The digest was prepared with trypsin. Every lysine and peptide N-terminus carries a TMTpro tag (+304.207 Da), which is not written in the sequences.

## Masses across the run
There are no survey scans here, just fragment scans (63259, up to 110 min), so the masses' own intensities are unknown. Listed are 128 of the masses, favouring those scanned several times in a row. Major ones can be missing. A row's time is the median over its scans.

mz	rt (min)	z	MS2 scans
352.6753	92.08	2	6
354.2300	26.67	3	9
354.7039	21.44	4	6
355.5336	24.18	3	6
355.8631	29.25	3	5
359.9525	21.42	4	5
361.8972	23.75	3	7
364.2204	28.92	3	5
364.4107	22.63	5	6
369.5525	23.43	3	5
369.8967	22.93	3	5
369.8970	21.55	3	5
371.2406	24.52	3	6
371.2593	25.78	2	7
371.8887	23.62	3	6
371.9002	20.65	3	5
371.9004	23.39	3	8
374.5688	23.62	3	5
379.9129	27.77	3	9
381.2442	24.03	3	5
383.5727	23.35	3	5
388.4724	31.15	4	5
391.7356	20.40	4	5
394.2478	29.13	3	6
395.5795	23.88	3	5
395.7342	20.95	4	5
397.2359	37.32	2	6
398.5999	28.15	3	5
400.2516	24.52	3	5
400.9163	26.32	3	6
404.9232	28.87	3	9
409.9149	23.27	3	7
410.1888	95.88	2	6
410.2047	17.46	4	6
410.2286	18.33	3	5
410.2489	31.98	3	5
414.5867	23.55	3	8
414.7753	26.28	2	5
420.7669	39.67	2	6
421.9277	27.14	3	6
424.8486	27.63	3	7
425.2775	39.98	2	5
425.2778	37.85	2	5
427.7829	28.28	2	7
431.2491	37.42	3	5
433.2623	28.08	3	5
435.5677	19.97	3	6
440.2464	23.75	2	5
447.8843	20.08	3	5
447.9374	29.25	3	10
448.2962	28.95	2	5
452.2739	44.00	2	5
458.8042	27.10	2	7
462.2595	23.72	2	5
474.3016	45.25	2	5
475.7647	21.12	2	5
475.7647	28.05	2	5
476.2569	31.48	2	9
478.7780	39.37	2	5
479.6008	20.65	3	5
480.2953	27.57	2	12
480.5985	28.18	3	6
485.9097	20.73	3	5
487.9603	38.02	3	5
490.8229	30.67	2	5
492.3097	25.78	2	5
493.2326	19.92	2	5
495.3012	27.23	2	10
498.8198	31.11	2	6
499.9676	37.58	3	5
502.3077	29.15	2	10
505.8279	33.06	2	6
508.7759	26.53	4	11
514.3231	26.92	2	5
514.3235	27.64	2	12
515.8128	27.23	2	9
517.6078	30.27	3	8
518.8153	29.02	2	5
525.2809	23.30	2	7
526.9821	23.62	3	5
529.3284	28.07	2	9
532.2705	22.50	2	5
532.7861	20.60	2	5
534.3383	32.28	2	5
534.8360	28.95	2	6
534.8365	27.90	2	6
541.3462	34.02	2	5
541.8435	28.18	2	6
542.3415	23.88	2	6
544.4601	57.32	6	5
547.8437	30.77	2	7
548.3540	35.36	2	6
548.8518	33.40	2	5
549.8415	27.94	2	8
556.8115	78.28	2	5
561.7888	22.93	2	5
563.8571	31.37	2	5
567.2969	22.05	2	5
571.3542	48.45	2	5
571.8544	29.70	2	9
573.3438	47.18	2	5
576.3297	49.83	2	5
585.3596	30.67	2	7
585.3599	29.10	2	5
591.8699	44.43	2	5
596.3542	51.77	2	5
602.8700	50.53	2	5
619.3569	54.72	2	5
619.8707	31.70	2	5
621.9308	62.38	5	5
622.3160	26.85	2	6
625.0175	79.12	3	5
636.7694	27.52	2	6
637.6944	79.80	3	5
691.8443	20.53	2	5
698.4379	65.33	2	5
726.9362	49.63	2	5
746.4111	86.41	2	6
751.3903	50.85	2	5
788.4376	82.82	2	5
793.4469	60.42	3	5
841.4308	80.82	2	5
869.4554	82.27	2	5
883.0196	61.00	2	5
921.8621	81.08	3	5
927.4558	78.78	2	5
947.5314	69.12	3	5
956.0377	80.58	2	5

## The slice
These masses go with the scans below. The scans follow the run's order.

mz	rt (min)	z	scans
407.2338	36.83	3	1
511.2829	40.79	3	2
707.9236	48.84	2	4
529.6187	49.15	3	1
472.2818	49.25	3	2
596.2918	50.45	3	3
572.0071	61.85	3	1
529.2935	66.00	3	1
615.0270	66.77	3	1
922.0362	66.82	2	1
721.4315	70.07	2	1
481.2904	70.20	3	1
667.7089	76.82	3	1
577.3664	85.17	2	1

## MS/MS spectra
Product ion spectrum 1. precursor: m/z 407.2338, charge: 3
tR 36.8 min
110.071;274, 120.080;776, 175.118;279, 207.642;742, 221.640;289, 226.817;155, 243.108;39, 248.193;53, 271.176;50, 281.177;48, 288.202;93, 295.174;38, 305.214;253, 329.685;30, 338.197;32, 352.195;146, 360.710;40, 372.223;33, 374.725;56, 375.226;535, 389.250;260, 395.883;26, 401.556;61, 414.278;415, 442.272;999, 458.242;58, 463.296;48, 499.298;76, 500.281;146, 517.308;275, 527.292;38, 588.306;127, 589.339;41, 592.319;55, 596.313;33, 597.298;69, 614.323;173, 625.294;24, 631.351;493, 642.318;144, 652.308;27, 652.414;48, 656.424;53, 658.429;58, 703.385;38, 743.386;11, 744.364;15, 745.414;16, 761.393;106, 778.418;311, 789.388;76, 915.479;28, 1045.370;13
Peptide matches:
* HFNQTLR [secure, 99%]
Fragment ions: Imm-H at 110.071, Imm-F at 120.080, y1 at 175.118, b1++ at 221.640, int(NQ) at 243.108, y2-NH3 at 271.176, y2 at 288.202, b2++ at 295.174, tag ion at 305.214, b3++ at 352.195, y3-NH3 at 372.223, y3 at 389.250, p-NH3+++ at 401.556, a1 at 414.278, b1 at 442.272, y4-H2O at 499.298, y4-NH3 at 500.281, y4 at 517.308, b2 at 589.339, y5-NH3 at 614.323, y5 at 631.351, b3 at 703.385, y6-NH3 at 761.393, y6 at 778.418

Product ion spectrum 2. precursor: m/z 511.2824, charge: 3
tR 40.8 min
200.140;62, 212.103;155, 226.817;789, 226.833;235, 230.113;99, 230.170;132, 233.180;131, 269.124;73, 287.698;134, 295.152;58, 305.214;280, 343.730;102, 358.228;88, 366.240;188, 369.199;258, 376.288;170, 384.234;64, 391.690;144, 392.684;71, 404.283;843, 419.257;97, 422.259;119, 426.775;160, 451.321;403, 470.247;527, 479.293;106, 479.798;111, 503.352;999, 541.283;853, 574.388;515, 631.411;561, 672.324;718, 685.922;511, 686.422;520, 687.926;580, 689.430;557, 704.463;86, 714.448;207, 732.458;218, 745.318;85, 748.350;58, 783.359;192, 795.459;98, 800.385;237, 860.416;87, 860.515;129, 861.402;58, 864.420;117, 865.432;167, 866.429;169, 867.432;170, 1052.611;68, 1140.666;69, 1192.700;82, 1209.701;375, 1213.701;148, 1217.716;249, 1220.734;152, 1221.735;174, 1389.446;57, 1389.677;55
Peptide matches:
* VVAGTQMATGHR [secure, 99%]
Fragment ions: int(TQ-H2O) at 212.103, int(TQ) at 230.113, y2-NH3 at 295.152, tag ion at 305.214, y3 at 369.199, a1 at 376.288, y7-H2O++ at 391.690, b1 at 404.283, y4 at 470.247, b2 at 503.352, y5 at 541.283, b3 at 574.388, b4 at 631.411, y6 at 672.324, a5 at 704.463, b5-H2O at 714.448, b5 at 732.458, y7-NH3 at 783.359, y7 at 800.385, b6 at 860.515

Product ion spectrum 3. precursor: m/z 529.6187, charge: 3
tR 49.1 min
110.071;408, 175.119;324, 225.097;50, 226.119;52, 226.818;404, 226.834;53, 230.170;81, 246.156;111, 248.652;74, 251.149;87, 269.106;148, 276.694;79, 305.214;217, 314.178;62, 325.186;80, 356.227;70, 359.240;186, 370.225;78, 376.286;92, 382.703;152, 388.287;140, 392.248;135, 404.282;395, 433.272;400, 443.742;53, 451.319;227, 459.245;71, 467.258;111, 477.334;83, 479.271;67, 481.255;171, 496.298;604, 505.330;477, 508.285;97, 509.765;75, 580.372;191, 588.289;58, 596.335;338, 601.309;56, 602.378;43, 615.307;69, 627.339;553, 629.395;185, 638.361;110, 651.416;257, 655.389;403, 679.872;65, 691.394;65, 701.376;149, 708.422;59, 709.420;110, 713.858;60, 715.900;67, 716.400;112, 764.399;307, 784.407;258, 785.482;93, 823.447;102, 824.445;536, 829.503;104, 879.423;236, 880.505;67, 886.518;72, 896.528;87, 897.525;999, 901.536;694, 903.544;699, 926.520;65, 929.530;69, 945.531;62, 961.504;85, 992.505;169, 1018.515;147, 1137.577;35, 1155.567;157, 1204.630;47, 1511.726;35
Peptide matches:
* SIPHM[Oxidation]LEHFR [probable, 90%]
Fragment ions: Imm-H at 110.071, y1 at 175.119, tag ion at 305.214, b4++ at 370.225, b1 at 392.248, b5++ at 443.742, y3 at 459.245, a2 at 477.334, b2 at 505.330, p-CH4SO+++ at 508.285, y4 at 588.289, b3 at 602.378, y5 at 701.376, y6-CH4SO at 784.407, y8-CH4SO at 1018.515

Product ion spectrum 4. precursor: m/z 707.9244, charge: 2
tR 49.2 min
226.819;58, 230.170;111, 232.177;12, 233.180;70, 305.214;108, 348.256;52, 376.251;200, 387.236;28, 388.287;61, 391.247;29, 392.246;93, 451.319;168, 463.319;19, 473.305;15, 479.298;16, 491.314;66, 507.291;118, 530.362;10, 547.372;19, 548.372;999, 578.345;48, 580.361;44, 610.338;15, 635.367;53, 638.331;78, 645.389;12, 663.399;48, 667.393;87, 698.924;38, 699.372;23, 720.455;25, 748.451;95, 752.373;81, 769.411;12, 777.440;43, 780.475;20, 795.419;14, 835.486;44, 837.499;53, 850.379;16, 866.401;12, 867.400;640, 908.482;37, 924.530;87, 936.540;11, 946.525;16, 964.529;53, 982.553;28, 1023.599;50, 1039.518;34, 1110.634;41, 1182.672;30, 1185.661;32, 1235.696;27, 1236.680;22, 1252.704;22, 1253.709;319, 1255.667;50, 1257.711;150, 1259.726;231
Peptide matches:
* SVSGLSEK [secure, 99%]
Fragment ions: tag ion at 305.214, b1 at 392.246, y1 at 451.319, a2 at 463.319, b2-H2O at 473.305, b2 at 491.314, b3 at 578.345, y2 at 580.361, b4 at 635.367, y3 at 667.393, p-H2O++ at 698.924, a5 at 720.455, b5 at 748.451, y4 at 780.475, b6 at 835.486, y5 at 837.499, y6 at 924.530, b7 at 964.529, y7 at 1023.599
Looks chimeric with: AMMNDPK, 2+, precursor 707.89. Ions: b2 at 507.291, y2 at 548.372, b3 at 638.331, y3 at 663.399, b4 at 752.373, y4 at 777.440, b5 at 867.400, y5 at 908.482, y6 at 1039.518

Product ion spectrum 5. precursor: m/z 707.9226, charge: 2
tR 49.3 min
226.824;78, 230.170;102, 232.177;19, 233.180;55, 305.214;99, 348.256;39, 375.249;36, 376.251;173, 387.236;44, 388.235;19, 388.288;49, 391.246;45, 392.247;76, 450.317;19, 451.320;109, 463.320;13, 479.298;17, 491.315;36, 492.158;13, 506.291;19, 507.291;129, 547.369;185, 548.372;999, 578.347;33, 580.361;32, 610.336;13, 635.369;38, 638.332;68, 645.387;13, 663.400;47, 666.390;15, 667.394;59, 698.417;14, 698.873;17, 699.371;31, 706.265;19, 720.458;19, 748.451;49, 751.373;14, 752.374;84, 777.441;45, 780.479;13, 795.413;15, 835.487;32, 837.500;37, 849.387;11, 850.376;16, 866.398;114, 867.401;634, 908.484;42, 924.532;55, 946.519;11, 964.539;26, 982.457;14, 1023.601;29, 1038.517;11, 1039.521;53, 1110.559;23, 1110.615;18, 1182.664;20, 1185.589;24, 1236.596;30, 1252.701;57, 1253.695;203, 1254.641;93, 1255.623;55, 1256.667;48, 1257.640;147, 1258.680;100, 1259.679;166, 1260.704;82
The same precursor as scan 4 and at about the same time. Recurring here: scan 4's b6, y1, y2, y3, y4, y5, y6 and y7.
Peptide matches:
* SVSGLSEK [probable, 90%]
Fragment ions: tag ion at 305.214, b1 at 392.247, y1 at 451.320, a2 at 463.320, b2 at 491.315, b3 at 578.347, y2 at 580.361, b4 at 635.369, y3 at 667.394, a5 at 720.458, b5 at 748.451, y4 at 780.479, b6 at 835.487, y5 at 837.500, y6 at 924.532, b7-H2O at 946.519, y7 at 1023.601
Looks chimeric with: AMMNDPK, 2+, precursor 707.89. Ions: b2 at 507.291, y2 at 548.372, b3 at 638.332, y3 at 663.400, b4 at 752.374, y4 at 777.441, b5 at 867.401, y5 at 908.484, y6 at 1039.521

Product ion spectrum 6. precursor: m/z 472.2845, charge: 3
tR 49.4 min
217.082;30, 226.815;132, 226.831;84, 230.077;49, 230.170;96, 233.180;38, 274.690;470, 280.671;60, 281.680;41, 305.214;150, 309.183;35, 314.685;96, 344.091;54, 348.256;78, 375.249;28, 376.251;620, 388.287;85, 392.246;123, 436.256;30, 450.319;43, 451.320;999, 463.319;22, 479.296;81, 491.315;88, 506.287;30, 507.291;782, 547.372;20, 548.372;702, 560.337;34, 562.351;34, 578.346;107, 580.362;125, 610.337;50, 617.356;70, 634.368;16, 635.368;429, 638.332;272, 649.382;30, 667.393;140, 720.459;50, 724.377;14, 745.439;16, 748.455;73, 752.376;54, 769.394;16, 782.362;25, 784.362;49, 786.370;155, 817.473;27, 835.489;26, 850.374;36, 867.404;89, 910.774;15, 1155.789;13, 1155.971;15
Same neutral mass as scan 5, in a different charge state and at about the same time. The peaks in common include scan 5's b2, b3, b4, b5, b6, y1, y2 and y3.
Peptide matches:
* SVSGLSEK [secure, 99%]
Fragment ions: y2-H2O++ at 281.680, tag ion at 305.214, b1 at 392.246, y1 at 451.320, a2 at 463.319, b2 at 491.315, b3-H2O at 560.337, y2-H2O at 562.351, b3 at 578.346, y2 at 580.362, b4-H2O at 617.356, b4 at 635.368, y3-H2O at 649.382, y3 at 667.393, a5 at 720.459, b5 at 748.455, b6-H2O at 817.473, b6 at 835.489

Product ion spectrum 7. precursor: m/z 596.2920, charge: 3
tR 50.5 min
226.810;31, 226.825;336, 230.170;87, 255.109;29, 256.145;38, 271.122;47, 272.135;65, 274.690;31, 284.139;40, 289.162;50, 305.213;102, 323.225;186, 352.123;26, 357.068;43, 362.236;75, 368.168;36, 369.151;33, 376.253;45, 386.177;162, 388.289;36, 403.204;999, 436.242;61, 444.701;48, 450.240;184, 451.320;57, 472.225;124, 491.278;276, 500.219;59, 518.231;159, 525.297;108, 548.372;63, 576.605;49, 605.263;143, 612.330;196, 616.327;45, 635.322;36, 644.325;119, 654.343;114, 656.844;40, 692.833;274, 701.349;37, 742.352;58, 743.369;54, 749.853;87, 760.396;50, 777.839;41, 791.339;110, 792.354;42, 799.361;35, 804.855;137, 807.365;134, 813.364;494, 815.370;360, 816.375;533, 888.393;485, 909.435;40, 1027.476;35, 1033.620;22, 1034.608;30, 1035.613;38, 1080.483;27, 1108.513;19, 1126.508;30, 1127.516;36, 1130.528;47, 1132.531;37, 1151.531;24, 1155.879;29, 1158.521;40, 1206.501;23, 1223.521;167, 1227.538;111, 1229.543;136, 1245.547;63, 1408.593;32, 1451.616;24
Peptide matches:
* GYSMRPWSN[Deamidated]NNR [secure, 99%]
Fragment ions: int(PW-CO) at 256.145, y2-NH3 at 272.135, int(PW) at 284.139, y2 at 289.162, tag ion at 305.213, b1 at 362.236, y3-NH3 at 386.177, y3 at 403.204, y7++ at 444.701, b5++ at 450.240, y4-H2O at 500.219, y4 at 518.231, b2 at 525.297, y5 at 605.263, b3 at 612.330, b8++ at 635.322, b9++ at 692.833, b4 at 743.369, b10++ at 749.853, y6 at 791.339, y7 at 888.393, y8-NH3 at 1027.476, y10-NH3 at 1245.547, y11-NH3 at 1408.593

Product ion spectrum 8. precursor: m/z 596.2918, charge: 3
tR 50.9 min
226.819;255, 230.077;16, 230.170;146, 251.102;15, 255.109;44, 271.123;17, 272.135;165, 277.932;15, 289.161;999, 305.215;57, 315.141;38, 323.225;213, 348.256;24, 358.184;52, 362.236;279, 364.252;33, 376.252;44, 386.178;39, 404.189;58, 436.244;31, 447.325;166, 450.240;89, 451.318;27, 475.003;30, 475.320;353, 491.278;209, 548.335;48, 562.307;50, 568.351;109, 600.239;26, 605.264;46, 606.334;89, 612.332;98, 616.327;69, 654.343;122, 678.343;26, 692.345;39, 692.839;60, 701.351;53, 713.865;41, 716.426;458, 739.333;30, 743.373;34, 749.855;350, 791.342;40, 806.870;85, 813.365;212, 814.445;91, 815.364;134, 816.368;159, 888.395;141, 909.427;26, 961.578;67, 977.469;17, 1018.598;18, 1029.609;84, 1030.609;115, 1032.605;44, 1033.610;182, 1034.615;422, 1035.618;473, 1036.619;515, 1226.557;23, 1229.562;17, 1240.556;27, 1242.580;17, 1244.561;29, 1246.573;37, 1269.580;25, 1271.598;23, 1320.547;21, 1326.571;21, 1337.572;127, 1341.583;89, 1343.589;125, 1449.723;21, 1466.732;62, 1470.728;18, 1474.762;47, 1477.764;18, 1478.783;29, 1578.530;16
The same precursor as scan 7 and at about the same time. A modification may sit on another residue here, which would move the fragments between the two sites. The peaks in common include that scan's b3, b4, b5++, b10++, y2, y5, y6 and y7.
Peptide matches:
* GYSMRPWSNN[Deamidated]NR [secure, 99%]
Fragment ions: y2-NH3 at 272.135, y2 at 289.161, tag ion at 305.215, b1 at 362.236, y3-H2O at 386.178, y3 at 404.189, b5++ at 450.240, int(PWSNN[Deamidated]) at 600.239, y5 at 605.264, b3 at 612.332, b9++ at 692.345, b4 at 743.373, b10++ at 749.855, y6 at 791.342, b11++ at 806.870, y7 at 888.395, y10-H2O at 1244.561

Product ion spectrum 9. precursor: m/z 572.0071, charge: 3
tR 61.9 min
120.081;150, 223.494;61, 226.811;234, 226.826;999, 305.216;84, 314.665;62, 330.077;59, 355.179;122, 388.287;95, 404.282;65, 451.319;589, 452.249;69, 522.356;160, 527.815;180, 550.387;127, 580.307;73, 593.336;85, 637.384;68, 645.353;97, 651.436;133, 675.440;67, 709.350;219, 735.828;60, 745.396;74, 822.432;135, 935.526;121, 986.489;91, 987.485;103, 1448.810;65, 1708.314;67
Peptide matches:
* M[Oxidation]QEILQTVK [secure, 99%]
Fragment ions: tag ion at 305.216, y1 at 451.319, b1 at 452.249, y2 at 550.387, b2 at 580.307, b3-CH4SO at 645.353, y3 at 651.436, b3 at 709.350, b4 at 822.432, b5 at 935.526

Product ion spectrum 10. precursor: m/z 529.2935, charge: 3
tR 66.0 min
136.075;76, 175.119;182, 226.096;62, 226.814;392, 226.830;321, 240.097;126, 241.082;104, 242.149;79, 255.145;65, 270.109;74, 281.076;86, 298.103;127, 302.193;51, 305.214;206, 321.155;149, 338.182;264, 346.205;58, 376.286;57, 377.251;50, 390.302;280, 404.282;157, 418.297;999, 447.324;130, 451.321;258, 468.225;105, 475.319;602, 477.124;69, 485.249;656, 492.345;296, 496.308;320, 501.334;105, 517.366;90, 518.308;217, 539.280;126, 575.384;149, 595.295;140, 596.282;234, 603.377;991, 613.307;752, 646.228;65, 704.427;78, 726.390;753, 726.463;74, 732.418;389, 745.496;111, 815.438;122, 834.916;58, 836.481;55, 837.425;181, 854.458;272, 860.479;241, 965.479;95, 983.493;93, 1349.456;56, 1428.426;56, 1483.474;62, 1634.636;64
Peptide matches:
* IGQEQLQFYR [secure, 99%]
Fragment ions: Imm-Y at 136.075, y1 at 175.119, int(QL) at 242.149, tag ion at 305.214, y2-NH3 at 321.155, y2 at 338.182, a1 at 390.302, b1 at 418.297, a2 at 447.324, y3-NH3 at 468.225, b2 at 475.319, y3 at 485.249, a3 at 575.384, y4-H2O at 595.295, y4-NH3 at 596.282, b3 at 603.377, y4 at 613.307, a4 at 704.427, y5 at 726.390, b4 at 732.418, y6-NH3 at 837.425, y6 at 854.458, b5 at 860.479, y7-H2O at 965.479, y7 at 983.493

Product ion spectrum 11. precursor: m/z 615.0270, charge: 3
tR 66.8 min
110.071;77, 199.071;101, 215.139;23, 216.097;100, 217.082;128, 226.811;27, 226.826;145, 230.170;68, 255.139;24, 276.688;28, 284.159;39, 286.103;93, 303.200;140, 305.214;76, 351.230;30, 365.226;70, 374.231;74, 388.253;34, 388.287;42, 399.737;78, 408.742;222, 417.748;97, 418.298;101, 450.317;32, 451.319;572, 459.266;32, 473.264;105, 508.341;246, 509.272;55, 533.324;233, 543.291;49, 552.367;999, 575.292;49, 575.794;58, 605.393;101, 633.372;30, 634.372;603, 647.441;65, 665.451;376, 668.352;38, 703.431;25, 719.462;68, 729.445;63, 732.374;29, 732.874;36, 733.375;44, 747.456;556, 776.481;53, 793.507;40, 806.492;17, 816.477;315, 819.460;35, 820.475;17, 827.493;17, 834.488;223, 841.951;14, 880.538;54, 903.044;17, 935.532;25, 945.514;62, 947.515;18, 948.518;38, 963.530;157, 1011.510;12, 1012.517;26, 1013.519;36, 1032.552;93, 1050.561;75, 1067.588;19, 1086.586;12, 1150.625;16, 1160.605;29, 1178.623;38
Peptide matches:
* IDTLSESQLTK [secure, 99%]
Fragment ions: int(DT-H2O) at 199.071, int(TL) at 215.139, int(SQ) at 216.097, int(DT) at 217.082, y2++ at 276.688, tag ion at 305.214, y4-H2O++ at 388.253, b1 at 418.298, y1 at 451.319, b2 at 533.324, y2 at 552.367, b3 at 634.372, y3-H2O at 647.441, y3 at 665.451, a4 at 719.462, b4-H2O at 729.445, b4 at 747.456, y4-NH3 at 776.481, y4 at 793.507, a5 at 806.492, b5-H2O at 816.477, b5 at 834.488, y5 at 880.538, a6 at 935.532, b6-H2O at 945.514, b6 at 963.530, b7-H2O at 1032.552, b7 at 1050.561, a8 at 1150.625, b8-H2O at 1160.605, b8 at 1178.623

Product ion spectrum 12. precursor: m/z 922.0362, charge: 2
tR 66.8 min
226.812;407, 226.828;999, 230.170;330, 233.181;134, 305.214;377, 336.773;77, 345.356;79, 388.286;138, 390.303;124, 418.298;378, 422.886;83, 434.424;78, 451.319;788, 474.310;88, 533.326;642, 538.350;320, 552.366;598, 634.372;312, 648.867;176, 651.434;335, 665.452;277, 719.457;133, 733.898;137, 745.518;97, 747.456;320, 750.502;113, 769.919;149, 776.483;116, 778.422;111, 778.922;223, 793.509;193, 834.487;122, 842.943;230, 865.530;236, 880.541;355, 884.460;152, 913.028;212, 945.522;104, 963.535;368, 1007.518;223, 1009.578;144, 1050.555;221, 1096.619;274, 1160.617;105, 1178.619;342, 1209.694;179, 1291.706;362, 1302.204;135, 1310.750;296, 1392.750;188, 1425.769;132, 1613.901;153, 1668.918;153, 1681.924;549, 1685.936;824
The same neutral mass as scan 11, at another charge and at about the same time. The peaks in common include scan 11's b6, b7, b8, y1, y2, y3, y4 and y5.
Peptide matches:
* IDTLSESQLTK [secure, 99%]
Fragment ions: tag ion at 305.214, a1 at 390.303, b1 at 418.298, y1 at 451.319, b2 at 533.326, y2 at 552.366, b3 at 634.372, y3 at 665.452, a4 at 719.457, b4 at 747.456, y4-NH3 at 776.483, y4 at 793.509, b5 at 834.487, y5 at 880.541, p-H2O++ at 913.028, b6-H2O at 945.522, b6 at 963.535, y6 at 1009.578, b7 at 1050.555, y7 at 1096.619, b8-H2O at 1160.617, b8 at 1178.619, y8 at 1209.694, b9 at 1291.706, y9 at 1310.750, b10 at 1392.750, y10 at 1425.769

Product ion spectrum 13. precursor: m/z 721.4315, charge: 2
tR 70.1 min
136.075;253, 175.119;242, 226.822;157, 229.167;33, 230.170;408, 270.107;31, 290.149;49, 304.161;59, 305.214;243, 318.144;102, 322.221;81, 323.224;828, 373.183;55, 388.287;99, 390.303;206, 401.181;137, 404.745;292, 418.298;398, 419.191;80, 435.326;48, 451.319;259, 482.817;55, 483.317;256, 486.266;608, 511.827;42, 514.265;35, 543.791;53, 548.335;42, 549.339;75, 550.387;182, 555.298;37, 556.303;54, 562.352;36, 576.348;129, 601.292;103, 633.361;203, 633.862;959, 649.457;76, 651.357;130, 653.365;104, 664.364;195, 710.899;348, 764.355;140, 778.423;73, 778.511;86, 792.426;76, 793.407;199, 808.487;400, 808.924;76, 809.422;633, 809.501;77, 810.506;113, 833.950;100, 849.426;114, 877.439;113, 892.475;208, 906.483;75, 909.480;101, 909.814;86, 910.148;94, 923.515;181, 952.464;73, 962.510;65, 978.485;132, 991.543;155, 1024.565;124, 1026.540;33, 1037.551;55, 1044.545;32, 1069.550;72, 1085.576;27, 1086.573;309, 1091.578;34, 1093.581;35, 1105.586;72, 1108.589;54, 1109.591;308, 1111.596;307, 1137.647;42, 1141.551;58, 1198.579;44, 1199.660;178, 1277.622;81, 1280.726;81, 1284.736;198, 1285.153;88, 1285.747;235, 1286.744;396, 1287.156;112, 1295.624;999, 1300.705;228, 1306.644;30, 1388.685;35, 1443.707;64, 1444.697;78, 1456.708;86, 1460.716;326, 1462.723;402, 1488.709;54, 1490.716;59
Peptide matches:
* LMDEVVK [probable, 90%]
Fragment ions: tag ion at 305.214, a1 at 390.303, b1 at 418.298, y1 at 451.319, b2 at 549.339, y2 at 550.387, y3 at 649.457, b3 at 664.364, b4 at 793.407, b5 at 892.475, b6 at 991.543, y6 at 1024.565

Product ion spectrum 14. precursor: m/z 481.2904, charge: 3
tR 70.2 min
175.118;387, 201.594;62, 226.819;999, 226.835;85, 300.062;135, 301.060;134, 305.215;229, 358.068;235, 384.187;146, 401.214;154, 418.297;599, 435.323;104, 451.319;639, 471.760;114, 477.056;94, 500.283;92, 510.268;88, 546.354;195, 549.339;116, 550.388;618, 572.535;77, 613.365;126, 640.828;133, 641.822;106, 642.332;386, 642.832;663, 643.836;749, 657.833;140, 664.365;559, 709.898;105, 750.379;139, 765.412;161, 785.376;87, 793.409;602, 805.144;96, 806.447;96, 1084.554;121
The same neutral mass as scan 13, at another charge and at about the same time. Recurring here: scan 13's b1, b2, b3, b4, y1 and y2.
Peptide matches:
* LMDEVVK [secure, 98%]
Fragment ions: tag ion at 305.215, b1 at 418.297, y1 at 451.319, b2 at 549.339, y2 at 550.388, b3 at 664.365, a4 at 765.412, b4 at 793.409

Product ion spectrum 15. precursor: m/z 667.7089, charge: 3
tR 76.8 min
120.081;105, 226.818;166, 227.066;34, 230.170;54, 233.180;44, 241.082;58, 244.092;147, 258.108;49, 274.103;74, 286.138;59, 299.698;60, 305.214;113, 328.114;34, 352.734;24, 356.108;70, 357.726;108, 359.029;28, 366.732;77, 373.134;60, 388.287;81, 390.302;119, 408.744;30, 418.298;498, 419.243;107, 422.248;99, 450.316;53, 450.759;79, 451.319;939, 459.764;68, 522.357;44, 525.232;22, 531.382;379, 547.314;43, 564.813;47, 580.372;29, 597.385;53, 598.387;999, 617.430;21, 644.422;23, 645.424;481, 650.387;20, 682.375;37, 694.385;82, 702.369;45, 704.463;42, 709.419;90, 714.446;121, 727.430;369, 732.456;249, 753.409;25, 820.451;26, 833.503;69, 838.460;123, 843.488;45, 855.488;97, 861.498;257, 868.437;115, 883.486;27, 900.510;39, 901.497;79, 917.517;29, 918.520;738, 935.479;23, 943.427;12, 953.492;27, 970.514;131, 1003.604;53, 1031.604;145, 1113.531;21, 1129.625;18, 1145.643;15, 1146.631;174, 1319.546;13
Peptide matches:
* ILNSEGLDQEFK [secure, 99%]
Fragment ions: Imm-F at 120.081, int(DQ) at 244.092, int(QE) at 258.108, int(SEG) at 274.103, int(GLD) at 286.138, y2++ at 299.698, tag ion at 305.214, int(DQE) at 373.134, a1 at 390.302, b1 at 418.298, y4-H2O++ at 419.243, y1 at 451.319, b2 at 531.382, y2-H2O at 580.372, y2 at 598.387, a3 at 617.430, b3 at 645.424, a4 at 704.463, y3-H2O at 709.419, b4-H2O at 714.446, y3 at 727.430, b4 at 732.456, a5 at 833.503, y4-NH3 at 838.460, b5-H2O at 843.488, y4 at 855.488, b5 at 861.498, b6-H2O at 900.510, b6-NH3 at 901.497, b6 at 918.520, y5-NH3 at 953.492, y5 at 970.514, a7 at 1003.604, b7 at 1031.604, b8 at 1146.631

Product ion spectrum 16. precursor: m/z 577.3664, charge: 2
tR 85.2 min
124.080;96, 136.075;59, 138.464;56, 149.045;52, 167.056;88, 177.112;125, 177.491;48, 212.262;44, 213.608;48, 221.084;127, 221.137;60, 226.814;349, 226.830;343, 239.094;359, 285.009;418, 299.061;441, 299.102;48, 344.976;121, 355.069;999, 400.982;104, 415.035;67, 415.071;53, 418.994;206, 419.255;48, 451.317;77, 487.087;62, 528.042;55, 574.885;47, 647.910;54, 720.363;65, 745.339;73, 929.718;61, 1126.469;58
Peptide matches: no peptide assigned

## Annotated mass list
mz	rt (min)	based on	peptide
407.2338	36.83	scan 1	HFNQTLR
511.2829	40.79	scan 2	VVAGTQMATGHR
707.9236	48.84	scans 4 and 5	SVSGLSEK
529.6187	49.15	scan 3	SIPHM[Oxidation]LEHFR
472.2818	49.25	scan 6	SVSGLSEK
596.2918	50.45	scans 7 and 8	GYSMRPWSN[Deamidated]NNR
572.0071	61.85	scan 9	M[Oxidation]QEILQTVK
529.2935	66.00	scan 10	IGQEQLQFYR
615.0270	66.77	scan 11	IDTLSESQLTK
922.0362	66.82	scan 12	IDTLSESQLTK
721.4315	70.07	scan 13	LMDEVVK
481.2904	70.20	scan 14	LMDEVVK
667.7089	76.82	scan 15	ILNSEGLDQEFK
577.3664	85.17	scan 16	unassigned